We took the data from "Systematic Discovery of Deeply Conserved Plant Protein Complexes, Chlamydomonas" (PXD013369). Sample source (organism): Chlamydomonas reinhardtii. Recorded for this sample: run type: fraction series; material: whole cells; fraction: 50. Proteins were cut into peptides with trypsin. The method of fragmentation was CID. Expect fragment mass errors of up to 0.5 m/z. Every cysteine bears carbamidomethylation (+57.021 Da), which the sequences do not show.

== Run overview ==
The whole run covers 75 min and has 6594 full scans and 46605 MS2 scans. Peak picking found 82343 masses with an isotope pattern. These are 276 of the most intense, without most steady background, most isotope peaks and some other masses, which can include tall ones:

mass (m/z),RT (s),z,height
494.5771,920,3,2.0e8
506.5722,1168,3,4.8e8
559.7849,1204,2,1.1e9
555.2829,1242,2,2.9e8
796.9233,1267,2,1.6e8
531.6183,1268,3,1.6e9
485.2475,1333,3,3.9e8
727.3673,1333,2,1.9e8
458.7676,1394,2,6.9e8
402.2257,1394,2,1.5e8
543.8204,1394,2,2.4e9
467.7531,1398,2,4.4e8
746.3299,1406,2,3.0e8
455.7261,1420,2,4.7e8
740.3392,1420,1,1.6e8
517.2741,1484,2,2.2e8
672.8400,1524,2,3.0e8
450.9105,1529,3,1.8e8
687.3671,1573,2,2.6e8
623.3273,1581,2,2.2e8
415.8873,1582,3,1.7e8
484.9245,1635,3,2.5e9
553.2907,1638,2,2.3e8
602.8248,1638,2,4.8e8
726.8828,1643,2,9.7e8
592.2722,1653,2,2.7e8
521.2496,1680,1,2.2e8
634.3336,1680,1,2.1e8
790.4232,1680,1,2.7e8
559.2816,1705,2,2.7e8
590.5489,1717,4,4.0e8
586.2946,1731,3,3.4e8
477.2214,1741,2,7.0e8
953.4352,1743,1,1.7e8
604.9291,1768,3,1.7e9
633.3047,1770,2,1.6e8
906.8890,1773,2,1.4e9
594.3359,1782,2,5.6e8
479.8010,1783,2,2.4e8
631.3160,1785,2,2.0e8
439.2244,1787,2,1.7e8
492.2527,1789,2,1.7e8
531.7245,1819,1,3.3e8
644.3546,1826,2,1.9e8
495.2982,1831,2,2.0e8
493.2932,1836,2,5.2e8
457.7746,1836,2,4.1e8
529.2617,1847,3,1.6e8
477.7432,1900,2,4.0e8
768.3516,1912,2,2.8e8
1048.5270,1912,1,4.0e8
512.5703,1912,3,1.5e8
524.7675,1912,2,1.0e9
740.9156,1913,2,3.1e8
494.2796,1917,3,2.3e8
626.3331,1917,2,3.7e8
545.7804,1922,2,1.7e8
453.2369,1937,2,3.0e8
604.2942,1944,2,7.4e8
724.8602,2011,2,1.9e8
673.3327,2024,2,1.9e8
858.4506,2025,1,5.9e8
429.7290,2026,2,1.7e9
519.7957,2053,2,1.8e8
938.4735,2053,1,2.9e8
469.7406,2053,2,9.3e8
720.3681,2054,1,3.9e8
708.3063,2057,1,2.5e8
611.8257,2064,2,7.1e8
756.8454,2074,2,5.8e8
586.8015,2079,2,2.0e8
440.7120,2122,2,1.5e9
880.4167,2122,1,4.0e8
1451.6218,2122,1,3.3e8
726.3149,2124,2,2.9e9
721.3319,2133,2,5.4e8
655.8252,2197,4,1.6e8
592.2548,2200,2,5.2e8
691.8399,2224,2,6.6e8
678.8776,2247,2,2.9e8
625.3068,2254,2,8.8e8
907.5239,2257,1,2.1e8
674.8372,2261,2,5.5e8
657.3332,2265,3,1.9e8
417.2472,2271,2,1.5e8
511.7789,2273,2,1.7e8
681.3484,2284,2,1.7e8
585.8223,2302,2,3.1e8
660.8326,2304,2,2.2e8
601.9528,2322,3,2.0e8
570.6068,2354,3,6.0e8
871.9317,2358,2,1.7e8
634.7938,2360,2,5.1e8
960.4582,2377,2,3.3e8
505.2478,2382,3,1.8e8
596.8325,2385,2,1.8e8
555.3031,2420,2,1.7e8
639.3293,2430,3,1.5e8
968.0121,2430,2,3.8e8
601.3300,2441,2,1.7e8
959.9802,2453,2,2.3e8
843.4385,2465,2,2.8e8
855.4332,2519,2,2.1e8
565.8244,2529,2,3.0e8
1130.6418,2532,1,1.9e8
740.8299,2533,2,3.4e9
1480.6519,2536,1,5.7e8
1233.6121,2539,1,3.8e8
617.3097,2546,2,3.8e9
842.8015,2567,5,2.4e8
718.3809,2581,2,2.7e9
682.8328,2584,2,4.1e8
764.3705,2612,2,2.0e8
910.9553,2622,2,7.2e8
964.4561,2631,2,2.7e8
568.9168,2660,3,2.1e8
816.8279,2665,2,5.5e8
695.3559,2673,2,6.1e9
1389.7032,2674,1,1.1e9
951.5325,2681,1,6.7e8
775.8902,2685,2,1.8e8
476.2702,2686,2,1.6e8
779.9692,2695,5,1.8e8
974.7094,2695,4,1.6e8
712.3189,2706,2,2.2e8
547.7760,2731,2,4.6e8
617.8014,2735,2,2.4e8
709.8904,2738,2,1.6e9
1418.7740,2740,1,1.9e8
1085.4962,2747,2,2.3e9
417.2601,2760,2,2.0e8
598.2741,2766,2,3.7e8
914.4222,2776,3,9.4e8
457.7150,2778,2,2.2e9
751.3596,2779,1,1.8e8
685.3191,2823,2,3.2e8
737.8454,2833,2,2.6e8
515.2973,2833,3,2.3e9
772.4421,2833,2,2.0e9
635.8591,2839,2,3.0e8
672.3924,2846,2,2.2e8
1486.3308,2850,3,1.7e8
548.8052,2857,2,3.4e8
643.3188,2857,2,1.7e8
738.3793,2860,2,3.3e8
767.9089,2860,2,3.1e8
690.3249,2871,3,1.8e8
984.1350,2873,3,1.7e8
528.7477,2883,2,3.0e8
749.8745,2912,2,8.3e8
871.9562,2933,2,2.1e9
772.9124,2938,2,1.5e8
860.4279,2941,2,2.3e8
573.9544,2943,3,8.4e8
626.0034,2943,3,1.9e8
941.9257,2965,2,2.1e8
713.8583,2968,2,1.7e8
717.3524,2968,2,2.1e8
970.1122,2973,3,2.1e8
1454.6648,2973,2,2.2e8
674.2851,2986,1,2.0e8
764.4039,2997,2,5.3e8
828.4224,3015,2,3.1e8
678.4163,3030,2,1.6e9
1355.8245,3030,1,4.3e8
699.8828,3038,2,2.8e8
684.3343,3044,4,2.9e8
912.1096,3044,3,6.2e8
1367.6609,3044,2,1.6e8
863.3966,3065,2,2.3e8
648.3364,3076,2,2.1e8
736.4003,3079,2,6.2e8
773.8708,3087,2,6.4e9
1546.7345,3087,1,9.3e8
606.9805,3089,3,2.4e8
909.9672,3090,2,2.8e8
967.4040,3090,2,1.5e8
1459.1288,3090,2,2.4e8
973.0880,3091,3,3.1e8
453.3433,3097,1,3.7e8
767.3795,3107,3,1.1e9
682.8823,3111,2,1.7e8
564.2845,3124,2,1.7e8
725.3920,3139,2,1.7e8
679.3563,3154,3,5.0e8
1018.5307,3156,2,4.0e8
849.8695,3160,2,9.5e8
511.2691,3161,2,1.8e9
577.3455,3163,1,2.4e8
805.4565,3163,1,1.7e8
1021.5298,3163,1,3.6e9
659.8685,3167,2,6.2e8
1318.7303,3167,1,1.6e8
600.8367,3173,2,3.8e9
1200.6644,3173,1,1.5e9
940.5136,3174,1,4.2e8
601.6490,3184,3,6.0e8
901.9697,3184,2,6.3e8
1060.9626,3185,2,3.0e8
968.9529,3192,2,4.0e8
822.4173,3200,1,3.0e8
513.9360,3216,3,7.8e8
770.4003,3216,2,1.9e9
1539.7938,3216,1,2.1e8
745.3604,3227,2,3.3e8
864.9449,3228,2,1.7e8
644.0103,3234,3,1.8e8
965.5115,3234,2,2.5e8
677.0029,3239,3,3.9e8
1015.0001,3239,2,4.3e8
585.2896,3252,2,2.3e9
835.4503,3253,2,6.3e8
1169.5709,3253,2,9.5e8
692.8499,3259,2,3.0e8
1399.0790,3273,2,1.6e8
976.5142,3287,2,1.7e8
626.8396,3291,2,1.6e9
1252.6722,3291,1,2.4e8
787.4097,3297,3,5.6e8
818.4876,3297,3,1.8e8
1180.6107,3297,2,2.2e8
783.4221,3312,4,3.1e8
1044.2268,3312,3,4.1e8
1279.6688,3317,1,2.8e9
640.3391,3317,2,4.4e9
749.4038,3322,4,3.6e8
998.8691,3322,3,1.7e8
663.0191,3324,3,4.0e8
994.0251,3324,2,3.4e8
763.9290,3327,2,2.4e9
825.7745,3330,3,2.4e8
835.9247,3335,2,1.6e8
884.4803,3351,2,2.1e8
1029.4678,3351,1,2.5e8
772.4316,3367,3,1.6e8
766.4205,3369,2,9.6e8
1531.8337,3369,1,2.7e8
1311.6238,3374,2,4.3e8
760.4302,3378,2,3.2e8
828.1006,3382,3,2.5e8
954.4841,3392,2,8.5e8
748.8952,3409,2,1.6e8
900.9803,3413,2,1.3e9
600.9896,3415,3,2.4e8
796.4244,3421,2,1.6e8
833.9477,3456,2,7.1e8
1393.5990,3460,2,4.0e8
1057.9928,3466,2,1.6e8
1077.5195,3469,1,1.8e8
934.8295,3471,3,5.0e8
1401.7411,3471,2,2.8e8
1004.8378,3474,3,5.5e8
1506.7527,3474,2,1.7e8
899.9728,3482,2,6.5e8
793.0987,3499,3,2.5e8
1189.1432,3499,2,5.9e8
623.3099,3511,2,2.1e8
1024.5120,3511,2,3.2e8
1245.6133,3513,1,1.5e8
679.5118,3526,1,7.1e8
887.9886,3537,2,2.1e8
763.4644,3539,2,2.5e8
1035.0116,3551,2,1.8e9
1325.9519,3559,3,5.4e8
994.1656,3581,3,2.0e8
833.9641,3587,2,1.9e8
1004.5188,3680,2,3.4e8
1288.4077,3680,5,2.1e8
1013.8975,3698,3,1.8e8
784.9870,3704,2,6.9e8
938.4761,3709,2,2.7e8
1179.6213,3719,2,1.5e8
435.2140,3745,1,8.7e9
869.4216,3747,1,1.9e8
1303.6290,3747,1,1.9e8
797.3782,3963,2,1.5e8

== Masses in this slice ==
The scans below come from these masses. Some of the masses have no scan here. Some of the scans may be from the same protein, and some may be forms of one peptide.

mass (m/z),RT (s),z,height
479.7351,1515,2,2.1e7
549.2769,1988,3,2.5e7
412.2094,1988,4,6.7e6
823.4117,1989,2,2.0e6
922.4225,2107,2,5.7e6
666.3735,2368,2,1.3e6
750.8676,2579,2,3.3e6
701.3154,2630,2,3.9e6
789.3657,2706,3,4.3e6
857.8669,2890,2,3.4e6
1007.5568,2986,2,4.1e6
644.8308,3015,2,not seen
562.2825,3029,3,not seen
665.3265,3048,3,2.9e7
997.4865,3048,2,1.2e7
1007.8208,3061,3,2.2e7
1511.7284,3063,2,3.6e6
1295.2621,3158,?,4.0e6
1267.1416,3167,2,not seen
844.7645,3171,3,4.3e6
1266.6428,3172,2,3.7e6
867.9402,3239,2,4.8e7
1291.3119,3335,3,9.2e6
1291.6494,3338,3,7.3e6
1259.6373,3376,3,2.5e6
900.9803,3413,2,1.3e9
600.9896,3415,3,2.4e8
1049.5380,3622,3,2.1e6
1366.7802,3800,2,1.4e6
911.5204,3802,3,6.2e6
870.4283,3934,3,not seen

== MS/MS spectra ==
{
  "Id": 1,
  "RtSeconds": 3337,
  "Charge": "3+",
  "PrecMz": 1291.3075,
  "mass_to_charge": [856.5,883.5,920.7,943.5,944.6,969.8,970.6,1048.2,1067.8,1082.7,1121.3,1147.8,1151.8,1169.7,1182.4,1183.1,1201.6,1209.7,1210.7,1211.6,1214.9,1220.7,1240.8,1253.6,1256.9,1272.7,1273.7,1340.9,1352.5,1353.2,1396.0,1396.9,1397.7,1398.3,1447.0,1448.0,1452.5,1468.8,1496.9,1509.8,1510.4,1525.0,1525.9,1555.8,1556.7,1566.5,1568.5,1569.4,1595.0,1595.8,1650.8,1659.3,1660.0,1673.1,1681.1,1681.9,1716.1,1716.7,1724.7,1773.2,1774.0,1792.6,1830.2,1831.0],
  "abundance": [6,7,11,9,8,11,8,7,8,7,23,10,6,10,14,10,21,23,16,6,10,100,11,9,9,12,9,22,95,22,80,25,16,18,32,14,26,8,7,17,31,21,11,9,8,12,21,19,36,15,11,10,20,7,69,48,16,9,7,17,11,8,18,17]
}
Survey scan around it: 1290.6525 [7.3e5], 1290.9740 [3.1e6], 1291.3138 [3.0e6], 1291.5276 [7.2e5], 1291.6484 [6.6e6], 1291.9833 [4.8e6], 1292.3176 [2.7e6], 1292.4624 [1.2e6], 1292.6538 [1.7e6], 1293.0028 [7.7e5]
Possible sequences:
* LVGGPSPQSGVVLLSWCGYSGTLSMQ(+0.98)PTQHLETDLR (low)
* LVGGPSPQSGVVLLSWCGYSGTLSMQPTQ(+0.98)HLETDLR (very low)
* LVGGPSPQSGVVLLSWCGYSGTLSMQPTQHLETDLR isolated at M+1 (very low)
Protein: SRCR domain-containing protein (CHLRE_02g099350v5, A0A2K3E279)
Annotation, taking the likeliest candidate:
883.5	y7
1209.7	y10
1067.8	y19++
1397.7	y24++
1447.0	y25++
1496.9	y26++
1681.1	y30++
1121.3	y30+++
1724.7	y31++
1220.7	y34+++
1210.7	y10 13C

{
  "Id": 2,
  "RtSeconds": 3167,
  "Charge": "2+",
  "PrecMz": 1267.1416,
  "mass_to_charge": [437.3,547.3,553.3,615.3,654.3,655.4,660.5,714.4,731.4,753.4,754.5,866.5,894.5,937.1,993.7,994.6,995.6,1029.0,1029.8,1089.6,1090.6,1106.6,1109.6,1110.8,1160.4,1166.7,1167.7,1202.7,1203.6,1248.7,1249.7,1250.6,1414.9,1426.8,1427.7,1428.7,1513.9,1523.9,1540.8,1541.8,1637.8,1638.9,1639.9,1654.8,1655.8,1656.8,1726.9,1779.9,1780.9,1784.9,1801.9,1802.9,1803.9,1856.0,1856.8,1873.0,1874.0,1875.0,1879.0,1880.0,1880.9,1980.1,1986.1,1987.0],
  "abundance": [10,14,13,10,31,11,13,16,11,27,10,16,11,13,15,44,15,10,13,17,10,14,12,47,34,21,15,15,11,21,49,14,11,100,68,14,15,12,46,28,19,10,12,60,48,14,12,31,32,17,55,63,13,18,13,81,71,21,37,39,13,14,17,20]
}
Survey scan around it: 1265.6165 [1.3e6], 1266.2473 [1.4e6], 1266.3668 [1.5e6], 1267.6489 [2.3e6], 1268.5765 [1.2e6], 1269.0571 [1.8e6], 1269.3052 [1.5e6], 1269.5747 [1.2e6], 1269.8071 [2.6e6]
Possible sequences:
* NVVYAIAFNNPYGDKIVTGSFDK isolated at M+1 (very high)
Protein: Dynein assembly factor with WD repeat domains 1 (DAW1, Q3Y8L7)
Annotation:
553.3	y5
654.3	y6
753.4	y7
866.5	y8
994.6	y9
1109.6	y10
1166.7	y11
1426.8	y13
1540.8	y14
1654.8	y15
1801.9	y16
1873.0	y17
937.1	y17++
1986.1	y18
993.7	y18++
1029.0	y19++
1110.8	y20++
1160.4	y21++
547.3	b5
660.5	b6
731.4	b7
1106.6	b10
1779.9	b16
1879.0	b17
1980.1	b18
1637.8	y15-NH3
1784.9	y16-NH3
1856.0	y17-NH3
714.4	b7-NH3
1089.6	b10-NH3
655.4	y6 13C
754.5	y7 13C
995.6	y9 13C
1090.6	b10-NH3 13C
1167.7	y11 13C
1427.7	y13 13C
1541.8	y14 13C
1638.9	y15-NH3 13C
1655.8	y15 13C
1780.9	b16 13C
1802.9	y16 13C
1856.8	y17-NH3 13C
1874.0	y17 13C
1880.0	b17 13C
1987.0	y18 13C

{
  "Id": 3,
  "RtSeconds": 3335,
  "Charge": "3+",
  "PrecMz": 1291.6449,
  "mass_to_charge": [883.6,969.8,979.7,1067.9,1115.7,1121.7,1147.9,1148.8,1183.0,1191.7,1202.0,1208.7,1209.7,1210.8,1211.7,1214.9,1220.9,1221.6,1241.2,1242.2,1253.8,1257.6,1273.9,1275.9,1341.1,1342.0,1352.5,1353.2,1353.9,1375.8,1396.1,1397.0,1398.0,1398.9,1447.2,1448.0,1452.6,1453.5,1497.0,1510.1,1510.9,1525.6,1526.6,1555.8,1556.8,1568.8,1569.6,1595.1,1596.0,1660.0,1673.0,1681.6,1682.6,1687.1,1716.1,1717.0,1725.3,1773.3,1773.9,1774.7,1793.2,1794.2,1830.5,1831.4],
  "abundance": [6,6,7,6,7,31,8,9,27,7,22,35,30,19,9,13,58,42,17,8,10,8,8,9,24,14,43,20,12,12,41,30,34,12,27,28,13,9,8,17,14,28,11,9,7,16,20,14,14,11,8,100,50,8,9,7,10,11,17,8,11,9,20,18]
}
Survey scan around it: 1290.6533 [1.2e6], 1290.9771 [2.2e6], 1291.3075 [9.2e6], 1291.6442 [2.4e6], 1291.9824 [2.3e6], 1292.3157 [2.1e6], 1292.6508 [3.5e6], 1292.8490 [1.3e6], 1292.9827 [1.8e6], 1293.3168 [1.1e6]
Possible sequences:
* LVGGPSPQSGVVLLSWCGYSGTLSMQ(+0.98)PTQHLETDLR isolated at M+1 (low)
* LVGGPSPQSGVVLLSWCGYSGTLSMQPTQ(+0.98)HLETDLR isolated at M+1 (very low)
Protein: SRCR domain-containing protein (CHLRE_02g099350v5, A0A2K3E279), if the peptide is right
Annotation, taking the likeliest candidate:
883.6	y7
1067.9	y19++
1241.2	y21++
1341.1	y23++
1398.0	y24++
1447.2	y25++
1497.0	y26++
1525.6	y27++
1568.8	y28++
1681.6	y30++
1121.7	y30+++
1725.3	y31++
1773.3	y32++
1830.5	y34++
1220.9	y34+++
1253.8	y35+++
1452.6	y12-NH3
1202.0	b24++ or y33+++
1453.5	y12-NH3 13C

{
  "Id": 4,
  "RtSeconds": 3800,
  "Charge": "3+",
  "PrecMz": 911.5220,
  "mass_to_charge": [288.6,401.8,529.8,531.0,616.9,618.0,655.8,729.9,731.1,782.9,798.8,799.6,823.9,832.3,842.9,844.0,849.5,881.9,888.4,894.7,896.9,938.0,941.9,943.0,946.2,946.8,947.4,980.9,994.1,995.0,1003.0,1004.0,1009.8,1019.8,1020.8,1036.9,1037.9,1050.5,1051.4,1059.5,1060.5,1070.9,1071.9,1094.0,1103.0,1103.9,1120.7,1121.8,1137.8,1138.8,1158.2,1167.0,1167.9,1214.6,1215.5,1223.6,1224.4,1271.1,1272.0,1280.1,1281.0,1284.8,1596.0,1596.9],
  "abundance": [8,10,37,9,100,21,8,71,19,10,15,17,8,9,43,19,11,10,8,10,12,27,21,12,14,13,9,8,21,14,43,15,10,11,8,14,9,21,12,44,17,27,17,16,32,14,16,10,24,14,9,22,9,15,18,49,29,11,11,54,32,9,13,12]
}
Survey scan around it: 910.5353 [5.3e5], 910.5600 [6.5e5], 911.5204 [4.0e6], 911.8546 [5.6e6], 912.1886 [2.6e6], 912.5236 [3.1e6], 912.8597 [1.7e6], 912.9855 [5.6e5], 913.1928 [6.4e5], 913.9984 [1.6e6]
Possible sequences:
* QKPIDLLDLTPDVDVEVLLSQIIR (very high)
Protein: Dynein assembly factor with WD repeat domains 1 (DAW1, Q3Y8L7)
Annotation:
288.6	y2
529.8	y4
616.9	y5
729.9	y6
842.9	y7
941.9	y8
1070.9	y9
1284.8	y11
798.8	y14++
849.5	y15++
1036.9	b9
1137.8	b10
782.9	b14++
832.3	b15++
1003.0	b18++
1059.5	b19++
1103.0	b20++
1167.0	b21++
1223.6	b22++
1280.1	b23++
1050.5	b19-H2O++
1094.0	b20-H2O++
1214.6	b22-H2O++
1271.1	b23-H2O++
896.9	b16++ or y16-H2O++
1019.8	y18++ or b9-NH3
531.0	y4 13C
618.0	y5 13C
731.1	y6 13C
844.0	y7 13C
943.0	y8 13C
1037.9	b9 13C
1071.9	y9 13C
1138.8	b10 13C

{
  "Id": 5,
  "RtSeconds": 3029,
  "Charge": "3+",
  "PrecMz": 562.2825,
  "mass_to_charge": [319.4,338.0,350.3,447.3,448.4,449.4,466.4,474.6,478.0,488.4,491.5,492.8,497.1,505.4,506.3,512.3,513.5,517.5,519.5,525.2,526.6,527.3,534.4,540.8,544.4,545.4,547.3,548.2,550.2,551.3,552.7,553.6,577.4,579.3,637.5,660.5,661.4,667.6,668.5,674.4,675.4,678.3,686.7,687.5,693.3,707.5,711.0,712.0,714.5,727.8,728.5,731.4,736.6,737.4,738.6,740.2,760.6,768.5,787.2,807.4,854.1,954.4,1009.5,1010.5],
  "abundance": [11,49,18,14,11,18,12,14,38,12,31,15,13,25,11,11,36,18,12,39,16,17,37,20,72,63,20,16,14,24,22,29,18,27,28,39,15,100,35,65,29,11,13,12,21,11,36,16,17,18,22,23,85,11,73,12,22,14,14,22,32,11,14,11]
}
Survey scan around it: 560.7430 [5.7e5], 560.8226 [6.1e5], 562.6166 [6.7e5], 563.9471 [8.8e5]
Possible sequences:
* NVVYAIAFNNPYGDK (very high)
Protein: Dynein assembly factor with WD repeat domains 1 (DAW1, Q3Y8L7)
Annotation:
319.4	y3
579.3	y5
693.3	y6
807.4	y7
954.4	y8
478.0	y8++
513.5	y9++
736.6	y13++
547.3	b5
660.5	b6
731.4	b7
497.1	b9++
661.4	b6 13C

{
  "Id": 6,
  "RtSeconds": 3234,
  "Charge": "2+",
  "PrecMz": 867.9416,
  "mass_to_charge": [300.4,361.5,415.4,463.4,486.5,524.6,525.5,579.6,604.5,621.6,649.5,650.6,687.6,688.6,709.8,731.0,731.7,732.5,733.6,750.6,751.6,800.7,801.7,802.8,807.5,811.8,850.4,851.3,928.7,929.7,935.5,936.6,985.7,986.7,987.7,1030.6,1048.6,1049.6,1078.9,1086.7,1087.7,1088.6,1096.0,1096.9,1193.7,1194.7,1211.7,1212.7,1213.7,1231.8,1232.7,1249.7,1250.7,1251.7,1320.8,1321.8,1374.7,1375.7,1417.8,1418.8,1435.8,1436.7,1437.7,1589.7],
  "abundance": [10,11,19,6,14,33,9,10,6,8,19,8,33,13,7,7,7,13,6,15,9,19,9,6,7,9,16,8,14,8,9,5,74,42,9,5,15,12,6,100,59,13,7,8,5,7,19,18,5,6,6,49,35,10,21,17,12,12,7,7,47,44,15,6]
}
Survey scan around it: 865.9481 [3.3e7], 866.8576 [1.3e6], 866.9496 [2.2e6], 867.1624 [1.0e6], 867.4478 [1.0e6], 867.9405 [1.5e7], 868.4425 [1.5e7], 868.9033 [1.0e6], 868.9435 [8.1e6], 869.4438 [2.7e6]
Possible sequences:
* LWDAYTGQLYYTLK (very high)
Protein: Dynein assembly factor with WD repeat domains 1 (DAW1, Q3Y8L7)
Annotation:
361.5	y3
524.6	y4
687.6	y5
800.7	y6
928.7	y7
985.7	y8
1086.7	y9
1249.7	y10
1320.8	y11
1435.8	y12
811.8	y13++
300.4	b2
415.4	b3
486.5	b4
649.5	b5
750.6	b6
807.5	b7
935.5	b8
1048.6	b9
1211.7	b10
1374.7	b11
1231.8	y10-H2O
1232.7	y10-NH3
1417.8	y12-H2O
732.5	b6-H2O
1030.6	b9-H2O
1193.7	b10-H2O
1194.7	b10-NH3
621.6	a5
525.5	y4 13C
650.6	b5 13C
688.6	y5 13C
733.6	b6-H2O 13C
751.6	b6 13C
801.7	y6 13C
929.7	y7 13C
936.6	b8 13C
986.7	y8 13C
1049.6	b9 13C
1087.7	y9 13C
1250.7	y10 13C
1321.8	y11 13C
1375.7	b11 13C
1418.8	y12-H2O 13C
1436.7	y12 13C

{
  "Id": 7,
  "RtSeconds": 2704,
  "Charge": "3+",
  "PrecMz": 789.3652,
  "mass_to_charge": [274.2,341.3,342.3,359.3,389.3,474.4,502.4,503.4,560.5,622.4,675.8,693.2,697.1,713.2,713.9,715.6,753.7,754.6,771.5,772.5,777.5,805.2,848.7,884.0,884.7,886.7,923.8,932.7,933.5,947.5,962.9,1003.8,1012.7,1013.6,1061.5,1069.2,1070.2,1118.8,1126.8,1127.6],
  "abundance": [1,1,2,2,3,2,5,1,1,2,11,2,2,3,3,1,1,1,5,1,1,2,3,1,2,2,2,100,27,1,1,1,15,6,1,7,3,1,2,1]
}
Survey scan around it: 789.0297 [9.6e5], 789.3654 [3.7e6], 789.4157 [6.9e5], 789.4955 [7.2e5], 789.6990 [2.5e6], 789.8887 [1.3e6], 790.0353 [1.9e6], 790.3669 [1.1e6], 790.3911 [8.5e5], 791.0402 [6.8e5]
Possible sequences:
* LDLCPASTDAASCHYTDLAGVK isolated at M+1 (high)
Protein: SRCR domain-containing protein (CHLRE_02g099350v5, A0A2K3E279)
Annotation:
848.7	y16++
932.7	y18++
1012.7	y19++
675.8	y19+++
1069.2	y20++
713.2	y20+++
1126.8	y21++

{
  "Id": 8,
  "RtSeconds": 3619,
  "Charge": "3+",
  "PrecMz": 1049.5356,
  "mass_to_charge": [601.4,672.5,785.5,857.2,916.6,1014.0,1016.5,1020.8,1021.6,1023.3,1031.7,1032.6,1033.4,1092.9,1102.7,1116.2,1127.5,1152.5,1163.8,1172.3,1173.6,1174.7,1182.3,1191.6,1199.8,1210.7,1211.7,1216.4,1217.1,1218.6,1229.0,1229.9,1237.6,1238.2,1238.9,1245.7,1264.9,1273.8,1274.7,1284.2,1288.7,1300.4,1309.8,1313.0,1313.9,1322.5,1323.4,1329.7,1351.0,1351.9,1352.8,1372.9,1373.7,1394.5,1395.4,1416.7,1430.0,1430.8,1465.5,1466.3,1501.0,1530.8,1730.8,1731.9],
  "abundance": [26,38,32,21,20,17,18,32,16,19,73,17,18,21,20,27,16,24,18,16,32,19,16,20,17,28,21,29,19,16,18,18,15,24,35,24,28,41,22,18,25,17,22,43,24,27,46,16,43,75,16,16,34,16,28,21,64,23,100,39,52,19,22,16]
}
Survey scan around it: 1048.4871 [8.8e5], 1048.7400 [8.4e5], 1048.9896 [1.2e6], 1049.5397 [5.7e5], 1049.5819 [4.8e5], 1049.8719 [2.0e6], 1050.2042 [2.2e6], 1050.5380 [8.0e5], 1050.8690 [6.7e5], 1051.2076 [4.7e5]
Possible sequences:
* FEIALEEEGAEKIATVQDAADMIAAQIAAK (very high)
Protein: Acyl carrier protein (CHLRE_13g577100v5, Q6UKY5)
Annotation:
601.4	y6
672.5	y7
785.5	y8
916.6	y9
1031.7	y10
1102.7	y11
1173.6	y12
1288.7	y13
1416.7	y14
1218.6	b11
1530.8	b14
1730.8	b16
1023.3	b19++
1116.2	b21++
1238.2	b23++
1273.8	b24++
1430.0	b27++
1465.5	b28++
1501.0	b29++
1329.7	b12-NH3
857.2	b16-H2O++
1014.0	b19-H2O++
1032.6	y10 13C
1174.7	y12 13C
1731.9	b16 13C

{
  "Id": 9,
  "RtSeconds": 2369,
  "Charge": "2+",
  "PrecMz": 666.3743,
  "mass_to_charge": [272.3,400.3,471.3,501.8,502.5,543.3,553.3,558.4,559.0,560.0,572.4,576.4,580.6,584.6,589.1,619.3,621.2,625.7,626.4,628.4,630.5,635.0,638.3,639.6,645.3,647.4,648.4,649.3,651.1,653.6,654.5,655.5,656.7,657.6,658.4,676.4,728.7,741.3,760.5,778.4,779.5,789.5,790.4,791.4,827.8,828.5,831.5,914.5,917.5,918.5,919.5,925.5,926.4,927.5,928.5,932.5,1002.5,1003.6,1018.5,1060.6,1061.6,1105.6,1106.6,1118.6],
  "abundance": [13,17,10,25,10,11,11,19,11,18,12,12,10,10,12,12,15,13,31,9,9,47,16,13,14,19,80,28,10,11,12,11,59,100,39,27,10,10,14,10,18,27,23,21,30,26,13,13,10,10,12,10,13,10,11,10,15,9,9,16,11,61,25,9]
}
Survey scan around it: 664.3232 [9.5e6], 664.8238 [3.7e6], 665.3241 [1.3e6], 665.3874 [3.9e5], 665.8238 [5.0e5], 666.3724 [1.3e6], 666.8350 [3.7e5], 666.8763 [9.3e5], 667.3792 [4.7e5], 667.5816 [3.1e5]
Possible sequences:
* IISTQLGTELEK (very high)
Protein: Acyl carrier protein (CHLRE_13g577100v5, Q6UKY5)
Annotation:
619.3	y5
676.4	y6
789.5	y7
917.5	y8
1018.5	y9
1105.6	y10
543.3	b5
638.3	b6-H2O
925.5	b9-H2O
926.4	b9-NH3
657.6	precursor-H2O++
1106.6	y10 13C

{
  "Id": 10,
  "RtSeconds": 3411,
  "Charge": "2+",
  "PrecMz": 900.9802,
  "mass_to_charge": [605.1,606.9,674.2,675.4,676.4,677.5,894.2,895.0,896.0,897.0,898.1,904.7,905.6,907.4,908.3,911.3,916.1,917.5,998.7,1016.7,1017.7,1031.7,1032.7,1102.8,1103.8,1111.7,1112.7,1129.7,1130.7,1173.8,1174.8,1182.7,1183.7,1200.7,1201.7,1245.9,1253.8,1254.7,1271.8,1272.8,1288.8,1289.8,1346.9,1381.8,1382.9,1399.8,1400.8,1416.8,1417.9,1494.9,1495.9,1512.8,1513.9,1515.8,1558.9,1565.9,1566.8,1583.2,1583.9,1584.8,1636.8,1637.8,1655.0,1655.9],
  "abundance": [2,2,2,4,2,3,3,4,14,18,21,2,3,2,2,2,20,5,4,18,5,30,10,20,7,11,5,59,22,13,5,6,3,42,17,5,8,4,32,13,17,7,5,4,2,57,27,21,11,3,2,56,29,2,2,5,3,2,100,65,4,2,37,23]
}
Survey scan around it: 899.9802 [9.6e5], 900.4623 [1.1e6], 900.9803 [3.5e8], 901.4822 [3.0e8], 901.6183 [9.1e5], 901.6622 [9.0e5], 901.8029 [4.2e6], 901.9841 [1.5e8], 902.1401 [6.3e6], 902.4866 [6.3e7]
Against scan 8, the neutral mass is about 1345.64 Da lighter. Recurring here: that scan's y10, y11, y12, y13 and y14.
Possible sequences:
* IATVQDAADMIAAQIAAK (very high)
Protein: Acyl carrier protein (CHLRE_13g577100v5, Q6UKY5)
Annotation:
1031.7	y10
1102.8	y11
1173.8	y12
1288.8	y13
1416.8	y14
1016.7	b10
1129.7	b11
1200.7	b12
1271.8	b13
1399.8	b14
1512.8	b15
1583.9	b16
1655.0	b17
998.7	b10-H2O
1111.7	b11-H2O
1182.7	b12-H2O
1253.8	b13-H2O
1381.8	b14-H2O
1494.9	b15-H2O
1565.9	b16-H2O
1017.7	b10 13C
1032.7	y10 13C
1103.8	y11 13C
1130.7	b11 13C
1174.8	y12 13C
1201.7	b12 13C
1272.8	b13 13C
1289.8	y13 13C
1400.8	b14 13C
1417.9	y14 13C
1513.9	b15 13C
1566.8	b16-H2O 13C
1584.8	b16 13C
1655.9	b17 13C

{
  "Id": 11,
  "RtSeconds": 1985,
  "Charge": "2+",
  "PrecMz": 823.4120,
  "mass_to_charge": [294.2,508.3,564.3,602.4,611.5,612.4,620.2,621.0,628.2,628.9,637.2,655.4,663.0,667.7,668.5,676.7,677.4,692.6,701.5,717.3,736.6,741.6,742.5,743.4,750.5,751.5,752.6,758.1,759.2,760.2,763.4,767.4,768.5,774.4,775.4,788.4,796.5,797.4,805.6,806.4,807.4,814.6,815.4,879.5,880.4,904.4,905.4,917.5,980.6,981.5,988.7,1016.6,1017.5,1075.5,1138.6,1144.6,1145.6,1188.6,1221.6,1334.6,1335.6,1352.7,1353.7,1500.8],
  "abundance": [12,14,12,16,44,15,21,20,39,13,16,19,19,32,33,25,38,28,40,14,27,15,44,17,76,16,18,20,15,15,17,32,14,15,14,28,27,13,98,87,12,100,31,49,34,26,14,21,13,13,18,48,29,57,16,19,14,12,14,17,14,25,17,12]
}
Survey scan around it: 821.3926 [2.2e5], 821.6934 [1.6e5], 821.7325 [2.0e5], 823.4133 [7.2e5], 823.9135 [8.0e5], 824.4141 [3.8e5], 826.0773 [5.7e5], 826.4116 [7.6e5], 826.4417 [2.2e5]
Possible sequences:
* MLEQQHHSFTLFK (very high)
Protein: Dynein assembly factor with WD repeat domains 1 (DAW1, Q3Y8L7)
Annotation:
294.2	y2
508.3	y4
655.4	y5
742.5	y6
879.5	y7
1016.6	y8
1144.6	y9
701.5	y11++
758.1	y12++
767.4	b6
904.4	b7
1138.6	b9
1352.7	b11
750.5	b12++
1221.6	b10-H2O
1334.6	b11-H2O
602.4	a5
814.6	precursor-H2O++
743.4	y6 13C
768.5	b6 13C
880.4	y7 13C
905.4	b7 13C
1017.5	y8 13C
1145.6	y9 13C
1353.7	b11 13C

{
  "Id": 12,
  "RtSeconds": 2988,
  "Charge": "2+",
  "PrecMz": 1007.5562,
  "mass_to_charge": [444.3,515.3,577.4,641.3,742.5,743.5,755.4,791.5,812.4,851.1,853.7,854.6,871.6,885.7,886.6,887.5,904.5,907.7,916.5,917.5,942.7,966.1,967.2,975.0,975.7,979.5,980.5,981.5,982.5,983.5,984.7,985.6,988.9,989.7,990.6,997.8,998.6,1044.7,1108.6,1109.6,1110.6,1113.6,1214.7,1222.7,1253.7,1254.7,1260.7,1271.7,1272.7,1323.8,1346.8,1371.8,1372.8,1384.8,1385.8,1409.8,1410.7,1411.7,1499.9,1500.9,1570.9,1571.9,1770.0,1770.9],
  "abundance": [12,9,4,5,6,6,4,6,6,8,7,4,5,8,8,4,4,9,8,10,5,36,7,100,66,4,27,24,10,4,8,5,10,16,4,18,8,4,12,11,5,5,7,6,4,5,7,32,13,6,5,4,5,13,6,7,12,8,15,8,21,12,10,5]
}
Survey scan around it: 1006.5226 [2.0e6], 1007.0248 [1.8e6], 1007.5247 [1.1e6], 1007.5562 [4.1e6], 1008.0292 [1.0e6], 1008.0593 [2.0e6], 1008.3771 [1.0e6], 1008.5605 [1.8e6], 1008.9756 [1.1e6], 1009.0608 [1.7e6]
Possible sequences:
* SIISTQLGTELEKVAPEAK (very high)
Protein: Acyl carrier protein (CHLRE_13g577100v5, Q6UKY5)
Annotation:
444.3	y4
515.3	y5
742.5	y7
871.6	y8
984.7	y9
1113.6	y10
1214.7	y11
1271.7	y12
1384.8	y13
851.1	y16++
907.7	y17++
743.5	b7
1499.9	b14
1570.9	b15
1253.7	y12-H2O
1372.8	a13
998.6	precursor-H2O++
985.6	y9 13C
1385.8	y13 13C
1500.9	b14 13C
1571.9	b15 13C

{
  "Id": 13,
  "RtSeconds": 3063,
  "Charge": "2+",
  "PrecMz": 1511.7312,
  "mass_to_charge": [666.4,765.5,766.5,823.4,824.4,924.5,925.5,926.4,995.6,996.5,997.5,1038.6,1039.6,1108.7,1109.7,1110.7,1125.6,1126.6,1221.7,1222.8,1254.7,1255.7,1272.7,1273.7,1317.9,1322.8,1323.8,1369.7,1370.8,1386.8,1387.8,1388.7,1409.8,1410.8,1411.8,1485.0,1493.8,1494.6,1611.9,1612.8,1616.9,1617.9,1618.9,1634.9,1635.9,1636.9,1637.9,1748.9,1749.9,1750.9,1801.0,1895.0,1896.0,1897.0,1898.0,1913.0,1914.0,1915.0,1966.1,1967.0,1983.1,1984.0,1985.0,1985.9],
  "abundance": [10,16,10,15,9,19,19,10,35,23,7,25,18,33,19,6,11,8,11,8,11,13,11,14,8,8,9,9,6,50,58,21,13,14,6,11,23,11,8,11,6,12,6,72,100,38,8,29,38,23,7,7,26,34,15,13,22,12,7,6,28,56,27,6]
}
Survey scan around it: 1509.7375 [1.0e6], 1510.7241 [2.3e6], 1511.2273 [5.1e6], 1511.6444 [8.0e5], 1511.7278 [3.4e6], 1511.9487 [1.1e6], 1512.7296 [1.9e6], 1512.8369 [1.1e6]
Possible sequences:
* GHQTEIVCLSFNPQSTIIATGSMDNTAK isolated at M+2 (high)
* GHQTEIVCLSFN(+0.98)PQSTIIATGSMDNTAK isolated at M+1 (very low)
Protein: Dynein assembly factor with WD repeat domains 1 (DAW1, Q3Y8L7)
Annotation, taking the likeliest candidate:
766.5	y7
823.4	y8
924.5	y9
995.6	y10
1108.7	y11
1221.7	y12
1322.8	y13
1409.8	y14
1634.9	y16
1748.9	y17
1896.0	y18
1983.1	y19
666.4	b6
765.5	b7
925.5	b8
1038.6	b9
1125.6	b10
1272.7	b11
1386.8	b12
1611.9	b14
1913.0	b17
1616.9	y16-H2O
1617.9	y16-NH3
1966.1	y19-NH3
1254.7	b11-H2O
1255.7	b11-NH3
1369.7	b12-NH3
1895.0	b17-H2O
824.4	y8 13C
926.4	b8 13C
996.5	y10 13C
1039.6	b9 13C
1109.7	y11 13C
1126.6	b10 13C
1222.8	y12 13C
1370.8	b12-NH3 13C
1410.8	y14 13C
1618.9	y16-NH3 13C
1749.9	y17 13C
1897.0	y18 13C
1967.0	y19-NH3 13C

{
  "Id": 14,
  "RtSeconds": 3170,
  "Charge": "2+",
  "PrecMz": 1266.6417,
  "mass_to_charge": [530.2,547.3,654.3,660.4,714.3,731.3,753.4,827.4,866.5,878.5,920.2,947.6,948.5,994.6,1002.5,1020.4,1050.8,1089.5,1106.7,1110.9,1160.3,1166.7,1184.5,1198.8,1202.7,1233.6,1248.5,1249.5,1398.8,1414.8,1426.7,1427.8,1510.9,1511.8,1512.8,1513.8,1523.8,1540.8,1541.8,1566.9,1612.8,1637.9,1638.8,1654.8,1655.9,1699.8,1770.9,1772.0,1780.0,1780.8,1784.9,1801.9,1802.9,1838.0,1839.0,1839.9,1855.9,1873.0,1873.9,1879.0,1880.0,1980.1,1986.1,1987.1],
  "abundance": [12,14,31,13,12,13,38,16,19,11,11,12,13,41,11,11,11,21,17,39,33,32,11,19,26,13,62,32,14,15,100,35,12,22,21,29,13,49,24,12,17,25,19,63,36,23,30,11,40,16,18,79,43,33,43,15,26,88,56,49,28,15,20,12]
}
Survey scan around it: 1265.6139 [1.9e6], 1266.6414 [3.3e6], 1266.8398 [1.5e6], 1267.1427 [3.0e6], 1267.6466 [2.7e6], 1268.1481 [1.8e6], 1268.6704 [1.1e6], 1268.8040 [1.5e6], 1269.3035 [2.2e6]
Compared with scan 5, this peptide measures about 847.44 Da heavier. Shared peaks include scan 5's b5, b6 and b7. Shifted by that mass: scan 5's y3 to 1166.7 (y11 here), y5 to 1426.7 (y13 here), y6 to 1540.8 (y14 here), y7 to 1654.8 (y15 here), y8 to 1801.9 (y16 here).
Possible sequences:
* NVVYAIAFNNPYGDKIVTGSFDK (very high)
Protein: Dynein assembly factor with WD repeat domains 1 (DAW1, Q3Y8L7)
Annotation:
654.3	y6
753.4	y7
866.5	y8
994.6	y9
1166.7	y11
1426.7	y13
1540.8	y14
1654.8	y15
1801.9	y16
1873.0	y17
1986.1	y18
1110.9	y20++
1160.3	y21++
547.3	b5
660.4	b6
731.3	b7
878.5	b8
1106.7	b10
1780.0	b16
1879.0	b17
1980.1	b18
1523.8	y14-NH3
1637.9	y15-NH3
1784.9	y16-NH3
1855.9	y17-NH3
530.2	b5-NH3
1089.5	b10-NH3
714.3	b7-NH3 or y13++
1427.8	y13 13C
1541.8	y14 13C
1638.8	y15-NH3 13C
1655.9	y15 13C
1780.8	b16 13C
1802.9	y16 13C
1873.9	y17 13C
1880.0	b17 13C
1987.1	y18 13C

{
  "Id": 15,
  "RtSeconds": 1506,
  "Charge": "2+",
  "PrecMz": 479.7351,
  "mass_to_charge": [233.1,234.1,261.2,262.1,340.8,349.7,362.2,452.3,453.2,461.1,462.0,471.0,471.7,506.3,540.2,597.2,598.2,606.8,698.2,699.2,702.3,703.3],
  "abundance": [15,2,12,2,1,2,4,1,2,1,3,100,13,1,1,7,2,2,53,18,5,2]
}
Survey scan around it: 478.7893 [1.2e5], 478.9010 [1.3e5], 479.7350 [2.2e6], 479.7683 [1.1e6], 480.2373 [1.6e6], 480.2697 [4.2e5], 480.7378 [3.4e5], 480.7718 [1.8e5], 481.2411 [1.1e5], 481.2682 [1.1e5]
Possible sequences:
* FITGSYDR (very high)
Protein: Dynein assembly factor with WD repeat domains 1 (DAW1, Q3Y8L7)
Annotation:
453.2	y3
597.2	y5
698.2	y6
349.7	y6++
261.2	b2
362.2	b3
506.3	b5
233.1	a2
471.0	precursor-H2O++
598.2	y5 13C
699.2	y6 13C

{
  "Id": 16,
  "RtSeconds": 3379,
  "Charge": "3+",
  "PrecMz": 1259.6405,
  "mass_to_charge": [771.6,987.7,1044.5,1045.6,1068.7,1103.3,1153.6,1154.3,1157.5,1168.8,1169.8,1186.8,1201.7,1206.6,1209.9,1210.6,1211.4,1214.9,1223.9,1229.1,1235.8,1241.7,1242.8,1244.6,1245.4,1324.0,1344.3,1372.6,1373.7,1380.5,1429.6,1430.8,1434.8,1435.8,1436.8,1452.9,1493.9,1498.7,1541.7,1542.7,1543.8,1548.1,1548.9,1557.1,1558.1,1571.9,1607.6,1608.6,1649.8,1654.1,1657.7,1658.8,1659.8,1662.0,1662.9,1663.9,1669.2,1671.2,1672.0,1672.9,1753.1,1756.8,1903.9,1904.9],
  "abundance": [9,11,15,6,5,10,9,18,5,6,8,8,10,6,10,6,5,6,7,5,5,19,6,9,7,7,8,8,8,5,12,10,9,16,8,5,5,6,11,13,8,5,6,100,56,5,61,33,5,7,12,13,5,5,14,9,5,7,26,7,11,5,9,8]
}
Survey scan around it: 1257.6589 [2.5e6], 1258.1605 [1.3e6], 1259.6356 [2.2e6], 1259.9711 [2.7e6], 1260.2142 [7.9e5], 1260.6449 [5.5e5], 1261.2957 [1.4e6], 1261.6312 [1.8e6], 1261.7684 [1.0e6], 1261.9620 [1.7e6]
Possible sequences:
* SALYQTPEQLILITGSSPSTFPSLSLPN(+0.98)CGSSAHSK (low)
* SALYQTPEQLILITGSSPSTFPSLSLPNCGSSAHSK isolated at M+1 (very low)
Protein: SRCR domain-containing protein (CHLRE_02g099350v5, A0A2K3E279)
Annotation, taking the likeliest candidate:
1542.7	y15
1103.3	y22++
1154.3	y23++
1380.5	y27++
1557.1	y30++
1607.6	y31++
1672.0	y32++
1753.1	y33++
1244.6	b11
1571.9	b14
1044.5	b20++
1662.9	y32-H2O++
1452.9	b13-H2O
1245.4	b11 13C
1543.8	y15 13C

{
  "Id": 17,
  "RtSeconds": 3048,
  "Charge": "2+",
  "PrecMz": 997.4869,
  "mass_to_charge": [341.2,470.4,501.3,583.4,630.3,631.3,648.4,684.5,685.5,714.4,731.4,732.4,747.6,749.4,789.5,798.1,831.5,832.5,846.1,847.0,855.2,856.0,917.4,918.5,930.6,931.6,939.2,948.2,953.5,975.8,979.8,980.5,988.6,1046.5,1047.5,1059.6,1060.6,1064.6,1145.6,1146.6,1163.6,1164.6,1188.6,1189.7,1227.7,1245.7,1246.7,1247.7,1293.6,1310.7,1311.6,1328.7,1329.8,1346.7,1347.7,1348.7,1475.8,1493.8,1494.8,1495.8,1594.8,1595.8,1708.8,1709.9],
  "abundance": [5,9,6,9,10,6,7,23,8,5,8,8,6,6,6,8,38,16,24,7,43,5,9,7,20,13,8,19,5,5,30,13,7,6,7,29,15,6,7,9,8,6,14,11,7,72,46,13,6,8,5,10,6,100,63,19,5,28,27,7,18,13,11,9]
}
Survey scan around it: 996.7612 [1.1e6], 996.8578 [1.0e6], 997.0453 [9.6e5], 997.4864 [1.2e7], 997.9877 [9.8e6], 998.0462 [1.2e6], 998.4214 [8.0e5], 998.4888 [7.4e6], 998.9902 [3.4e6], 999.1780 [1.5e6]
Possible sequences:
* VWNTFTGEEVFTLEGHK (very high)
Protein: Dynein assembly factor with WD repeat domains 1 (DAW1, Q3Y8L7)
Annotation:
341.2	y3
470.4	y4
583.4	y5
684.5	y6
831.5	y7
930.6	y8
1059.6	y9
1188.6	y10
1245.7	y11
1346.7	y12
1493.8	y13
747.6	y13++
1594.8	y14
798.1	y14++
1708.8	y15
855.2	y15++
948.2	y16++
501.3	b4
648.4	b5
749.4	b6
1064.6	b9
1163.6	b10
1310.7	b11
1227.7	y11-H2O
1328.7	y12-H2O
1475.8	y13-H2O
846.1	y15-H2O++
630.3	b5-H2O
731.4	b6-H2O
789.5	b7-NH3
917.4	b8-H2O
1046.5	b9-H2O
1047.5	b9-NH3
1145.6	b10-H2O
1146.6	b10-NH3
1293.6	b11-NH3
988.6	precursor-H2O++
685.5	y6 13C
832.5	y7 13C
931.6	y8 13C
1060.6	y9 13C
1164.6	b10 13C
1189.7	y10 13C
1246.7	y11 13C
1311.6	b11 13C
1347.7	y12 13C
1494.8	y13 13C
1595.8	y14 13C
1709.9	y15 13C

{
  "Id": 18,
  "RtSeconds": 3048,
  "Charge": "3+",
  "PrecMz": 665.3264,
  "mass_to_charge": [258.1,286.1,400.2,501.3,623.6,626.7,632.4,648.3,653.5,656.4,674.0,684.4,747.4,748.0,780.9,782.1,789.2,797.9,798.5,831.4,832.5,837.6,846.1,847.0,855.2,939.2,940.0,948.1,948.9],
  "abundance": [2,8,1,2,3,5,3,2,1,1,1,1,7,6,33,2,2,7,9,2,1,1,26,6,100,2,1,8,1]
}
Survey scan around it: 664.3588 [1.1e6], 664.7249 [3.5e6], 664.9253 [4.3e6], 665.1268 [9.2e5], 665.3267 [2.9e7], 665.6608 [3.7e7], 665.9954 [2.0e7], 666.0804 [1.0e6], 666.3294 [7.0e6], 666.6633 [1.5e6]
Same neutral mass as scan 17, in a different charge state and at about the same time. The peaks in common include that scan's b4, b5, y6, y7, y13++, y14++, y15++ and y16++.
Possible sequences:
* VWNTFTGEEVFTLEGHK (very high)
Protein: Dynein assembly factor with WD repeat domains 1 (DAW1, Q3Y8L7)
Annotation:
684.4	y6
831.4	y7
623.6	y11++
747.4	y13++
797.9	y14++
855.2	y15++
948.1	y16++
632.4	y16+++
286.1	b2
400.2	b3
501.3	b4
648.3	b5
846.1	y15-H2O++
939.2	y16-H2O++
258.1	a2
832.5	y7 13C

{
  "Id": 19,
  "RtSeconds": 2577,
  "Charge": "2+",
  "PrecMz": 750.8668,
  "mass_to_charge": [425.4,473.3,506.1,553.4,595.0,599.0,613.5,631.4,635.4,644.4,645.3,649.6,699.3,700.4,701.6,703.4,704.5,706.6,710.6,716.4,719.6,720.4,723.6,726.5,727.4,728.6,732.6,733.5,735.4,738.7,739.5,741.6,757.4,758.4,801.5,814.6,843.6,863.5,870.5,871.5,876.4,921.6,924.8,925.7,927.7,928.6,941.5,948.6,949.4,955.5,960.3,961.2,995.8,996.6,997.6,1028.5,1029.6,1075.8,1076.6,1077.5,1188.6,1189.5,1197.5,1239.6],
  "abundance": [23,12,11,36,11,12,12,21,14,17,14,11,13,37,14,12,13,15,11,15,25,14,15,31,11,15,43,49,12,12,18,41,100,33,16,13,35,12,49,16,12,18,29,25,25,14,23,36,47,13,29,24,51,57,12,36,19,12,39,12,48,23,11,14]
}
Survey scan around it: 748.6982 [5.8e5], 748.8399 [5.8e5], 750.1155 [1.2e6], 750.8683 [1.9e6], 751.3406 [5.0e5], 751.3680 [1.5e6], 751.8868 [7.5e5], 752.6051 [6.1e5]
Possible sequences:
* AAAVCSALGFQYSR (very high)
Protein: SRCR domain-containing protein (CHLRE_02g099350v5, A0A2K3E279)
Annotation:
425.4	y3
553.4	y4
700.4	y5
757.4	y6
870.5	y7
941.5	y8
1028.5	y9
1188.6	y10
595.0	y10++
644.4	y11++
473.3	b5
631.4	b7
801.5	b9
948.6	b10
1076.6	b11
1239.6	b12
716.4	a8
741.6	precursor-H2O++
758.4	y6 13C
871.5	y7 13C
1029.6	y9 13C
1077.5	b11 13C
1189.5	y10 13C

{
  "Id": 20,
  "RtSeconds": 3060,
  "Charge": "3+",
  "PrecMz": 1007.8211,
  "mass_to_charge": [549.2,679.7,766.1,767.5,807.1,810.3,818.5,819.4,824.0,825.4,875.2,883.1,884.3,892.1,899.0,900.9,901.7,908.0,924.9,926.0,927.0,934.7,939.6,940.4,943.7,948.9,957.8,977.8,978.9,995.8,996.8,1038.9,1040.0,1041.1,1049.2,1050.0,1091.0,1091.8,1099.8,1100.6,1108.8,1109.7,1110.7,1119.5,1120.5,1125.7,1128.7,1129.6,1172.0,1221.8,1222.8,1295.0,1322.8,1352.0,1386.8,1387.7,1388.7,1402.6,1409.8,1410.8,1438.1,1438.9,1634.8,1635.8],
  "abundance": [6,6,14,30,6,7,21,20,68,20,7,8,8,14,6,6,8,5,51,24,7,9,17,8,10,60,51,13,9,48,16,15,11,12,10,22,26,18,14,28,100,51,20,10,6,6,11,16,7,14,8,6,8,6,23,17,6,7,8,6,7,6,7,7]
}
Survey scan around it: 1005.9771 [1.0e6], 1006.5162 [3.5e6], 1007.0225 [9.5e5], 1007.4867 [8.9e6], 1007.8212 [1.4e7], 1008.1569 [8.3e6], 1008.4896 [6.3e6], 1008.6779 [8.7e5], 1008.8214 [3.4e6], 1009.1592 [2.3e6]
Possible sequences:
* GHQTEIVCLSFNPQSTIIATGSMDN(+0.98)TAK (very low)
* GHQTEIVCLSFNPQ(+0.98)STIIATGSMDNTAK (very low)
* GHQTEIVCLSFN(+0.98)PQSTIIATGSMDNTAK (very low)
* GHQTEIVCLSFNPQSTIIATGSMDNTAK isolated at M+1 (very low)
Protein: Dynein assembly factor with WD repeat domains 1 (DAW1, Q3Y8L7)
Annotation, taking the likeliest candidate:
549.2	y5
767.5	y7
818.5	y16++
948.9	y18++
1125.7	b10
1386.8	b12
900.9	b16++
1099.8	b20++
1172.0	b22++
1295.0	b24++
1049.2	y20++ or b19++
1387.7	b12 13C

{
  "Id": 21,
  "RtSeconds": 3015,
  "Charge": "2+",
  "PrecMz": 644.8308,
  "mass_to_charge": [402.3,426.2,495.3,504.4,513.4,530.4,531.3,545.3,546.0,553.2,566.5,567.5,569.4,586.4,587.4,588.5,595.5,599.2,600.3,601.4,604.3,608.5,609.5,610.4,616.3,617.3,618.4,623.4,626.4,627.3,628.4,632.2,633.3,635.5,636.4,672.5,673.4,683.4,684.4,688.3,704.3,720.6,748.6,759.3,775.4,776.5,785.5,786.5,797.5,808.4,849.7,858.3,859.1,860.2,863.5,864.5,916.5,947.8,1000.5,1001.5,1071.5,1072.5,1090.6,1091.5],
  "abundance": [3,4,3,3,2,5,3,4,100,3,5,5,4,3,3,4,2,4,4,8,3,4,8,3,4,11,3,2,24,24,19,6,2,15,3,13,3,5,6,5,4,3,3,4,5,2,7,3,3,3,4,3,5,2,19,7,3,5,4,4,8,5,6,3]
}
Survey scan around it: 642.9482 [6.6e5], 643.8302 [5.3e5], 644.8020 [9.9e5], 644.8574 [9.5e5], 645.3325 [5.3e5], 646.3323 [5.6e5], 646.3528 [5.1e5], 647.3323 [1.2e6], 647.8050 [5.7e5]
Compared with scan 10, this peptide measures about 512.30 Da lighter. Moved by the same mass: that scan's b10 to 504.4 (b5 here), b11 to 617.3 (b6 here), b12 to 688.3 (b7 here), b13 to 759.3 (b8 here), b15 to 1000.5 (b10 here).
Possible sequences:
* DAADMIAAQIAAK (very high)
Protein: Acyl carrier protein (CHLRE_13g577100v5, Q6UKY5)
Annotation:
402.3	y4
530.4	y5
601.4	y6
672.5	y7
785.5	y8
916.5	y9
504.4	b5
617.3	b6
688.3	b7
759.3	b8
1000.5	b10
1071.5	b11
513.4	y5-NH3
599.2	b6-H2O
618.4	b6 13C
673.4	y7 13C
786.5	y8 13C
1072.5	b11 13C

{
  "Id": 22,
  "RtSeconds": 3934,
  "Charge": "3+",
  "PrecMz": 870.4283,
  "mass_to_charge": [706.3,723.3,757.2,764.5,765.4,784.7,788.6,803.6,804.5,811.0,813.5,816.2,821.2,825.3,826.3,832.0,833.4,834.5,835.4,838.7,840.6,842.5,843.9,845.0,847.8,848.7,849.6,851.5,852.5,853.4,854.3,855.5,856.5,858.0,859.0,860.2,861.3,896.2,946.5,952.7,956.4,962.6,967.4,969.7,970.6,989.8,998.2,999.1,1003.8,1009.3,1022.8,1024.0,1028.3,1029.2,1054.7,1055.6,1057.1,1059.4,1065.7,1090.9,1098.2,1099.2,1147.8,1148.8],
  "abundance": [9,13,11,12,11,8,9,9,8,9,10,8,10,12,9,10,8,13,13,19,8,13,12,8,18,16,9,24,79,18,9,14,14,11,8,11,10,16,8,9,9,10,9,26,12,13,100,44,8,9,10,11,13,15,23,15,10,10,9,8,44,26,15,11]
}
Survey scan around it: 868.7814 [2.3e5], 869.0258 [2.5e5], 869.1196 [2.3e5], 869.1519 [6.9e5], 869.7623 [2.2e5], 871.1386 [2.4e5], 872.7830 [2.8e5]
Possible sequences:
* AEIVSLGFNTGGDLIVTGSFDHDSR isolated at M+2 (moderate)
Protein: Dynein assembly factor with WD repeat domains 1 (DAW1, Q3Y8L7), if the peptide is right
Annotation:
788.6	y15++
969.7	y18++
998.2	y19++
1054.7	y20++
1098.2	y21++
1147.8	y22++

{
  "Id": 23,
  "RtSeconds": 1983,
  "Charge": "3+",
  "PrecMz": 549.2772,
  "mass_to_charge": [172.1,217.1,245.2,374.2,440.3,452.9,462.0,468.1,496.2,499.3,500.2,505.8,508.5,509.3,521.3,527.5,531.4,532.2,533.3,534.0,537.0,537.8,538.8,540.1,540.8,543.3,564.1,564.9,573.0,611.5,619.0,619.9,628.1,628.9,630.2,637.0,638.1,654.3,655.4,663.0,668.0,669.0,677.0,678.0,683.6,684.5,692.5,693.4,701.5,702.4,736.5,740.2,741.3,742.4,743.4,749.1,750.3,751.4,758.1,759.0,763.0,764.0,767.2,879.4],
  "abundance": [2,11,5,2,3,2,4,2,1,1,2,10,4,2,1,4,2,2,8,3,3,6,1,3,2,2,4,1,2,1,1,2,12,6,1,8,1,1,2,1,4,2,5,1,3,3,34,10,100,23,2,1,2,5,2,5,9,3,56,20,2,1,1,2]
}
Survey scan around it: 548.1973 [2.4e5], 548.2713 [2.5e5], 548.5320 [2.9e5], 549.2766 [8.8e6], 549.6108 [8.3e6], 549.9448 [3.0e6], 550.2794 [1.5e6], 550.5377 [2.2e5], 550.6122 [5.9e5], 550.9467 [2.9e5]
Same neutral mass as scan 11, in a different charge state and at about the same time. Shared peaks include scan 11's b12++, y5, y6, y11++ and y12++.
Possible sequences:
* MLEQQHHSFTLFK (very high)
Protein: Dynein assembly factor with WD repeat domains 1 (DAW1, Q3Y8L7)
Annotation:
655.4	y5
742.4	y6
440.3	y7++
637.0	y10++
701.5	y11++
758.1	y12++
505.8	y12+++
245.2	b2
452.9	b7++
677.0	b11++
750.3	b12++
628.1	y10-H2O++
692.5	y11-H2O++
217.1	a2
743.4	y6 13C

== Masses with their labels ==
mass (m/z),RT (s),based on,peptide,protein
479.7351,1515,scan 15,FITGSYDR,DAW1
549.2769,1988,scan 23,MLEQQHHSFTLFK,DAW1
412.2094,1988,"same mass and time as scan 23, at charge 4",MLEQQHHSFTLFK,DAW1
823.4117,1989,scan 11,MLEQQHHSFTLFK,DAW1
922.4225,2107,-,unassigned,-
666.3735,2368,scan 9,IISTQLGTELEK,Acyl carrier protein (Q6UKY5)
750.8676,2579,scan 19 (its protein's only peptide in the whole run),AAAVCSALGFQYSR,SRCR domain-containing protein (A0A2K3E279) (rests on one peptide)
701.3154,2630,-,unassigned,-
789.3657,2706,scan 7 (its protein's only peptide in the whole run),LDLCPASTDAASCHYTDLAGVK isolated at M+1,SRCR domain-containing protein (A0A2K3E279) (rests on one peptide)
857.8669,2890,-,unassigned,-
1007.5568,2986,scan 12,SIISTQLGTELEKVAPEAK,Acyl carrier protein (Q6UKY5)
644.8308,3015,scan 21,DAADMIAAQIAAK,Acyl carrier protein (Q6UKY5)
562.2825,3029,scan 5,NVVYAIAFNNPYGDK,DAW1
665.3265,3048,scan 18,VWNTFTGEEVFTLEGHK,DAW1
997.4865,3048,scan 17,VWNTFTGEEVFTLEGHK,DAW1
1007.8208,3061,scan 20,GHQTEIVCLSFNPQSTIIATGSMDN(+0.98)TAK (uncertain),DAW1
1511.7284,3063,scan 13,GHQTEIVCLSFNPQSTIIATGSMDNTAK isolated at M+2,DAW1
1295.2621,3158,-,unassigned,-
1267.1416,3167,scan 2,NVVYAIAFNNPYGDKIVTGSFDK isolated at M+1,DAW1
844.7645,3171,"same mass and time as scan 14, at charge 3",NVVYAIAFNNPYGDKIVTGSFDK,DAW1
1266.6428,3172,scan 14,NVVYAIAFNNPYGDKIVTGSFDK,DAW1
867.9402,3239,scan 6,LWDAYTGQLYYTLK,DAW1
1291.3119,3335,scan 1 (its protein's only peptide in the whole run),LVGGPSPQSGVVLLSWCGYSGTLSMQ(+0.98)PTQHLETDLR (uncertain),SRCR domain-containing protein (A0A2K3E279) (rests on one peptide)
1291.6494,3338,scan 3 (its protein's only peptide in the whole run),LVGGPSPQSGVVLLSWCGYSGTLSMQ(+0.98)PTQHLETDLR isolated at M+1 (only a guess),"SRCR domain-containing protein (A0A2K3E279), if the peptide is right (rests on one peptide)"
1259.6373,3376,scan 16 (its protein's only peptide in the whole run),SALYQTPEQLILITGSSPSTFPSLSLPN(+0.98)CGSSAHSK (uncertain),SRCR domain-containing protein (A0A2K3E279) (rests on one peptide)
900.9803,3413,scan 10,IATVQDAADMIAAQIAAK,Acyl carrier protein (Q6UKY5)
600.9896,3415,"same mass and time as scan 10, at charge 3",IATVQDAADMIAAQIAAK,Acyl carrier protein (Q6UKY5)
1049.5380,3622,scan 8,FEIALEEEGAEKIATVQDAADMIAAQIAAK,Acyl carrier protein (Q6UKY5)
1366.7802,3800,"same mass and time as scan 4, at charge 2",QKPIDLLDLTPDVDVEVLLSQIIR,DAW1
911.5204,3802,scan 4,QKPIDLLDLTPDVDVEVLLSQIIR,DAW1
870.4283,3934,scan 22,AEIVSLGFNTGGDLIVTGSFDHDSR isolated at M+2 (uncertain),"DAW1, if the peptide is right"

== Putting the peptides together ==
- Scans 1, 7, 16 and 19: 4 peptides of SRCR domain-containing protein (CHLRE_02g099350v5, A0A2K3E279). These scans cover residues 321-356, 383-396, 632-653 and 1115-1150 of its 1350 residues. Scan 3 may belong here too.
- Scans 2, 4, 5, 6, 11, 13, 14, 15, 17, 18, 20 and 23: 8 peptides of Dynein assembly factor with WD repeat domains 1 (DAW1, Q3Y8L7). These scans cover residues 29-52, 76-88, 109-116, 120-159 and 163-204 of its 446 residues. Scan 22 may belong here too.
- Scans 8, 9, 10, 12 and 21: 5 peptides of Acyl carrier protein (CHLRE_13g577100v5, Q6UKY5). These scans cover residues 46-64 and 86-115 of its 117 residues.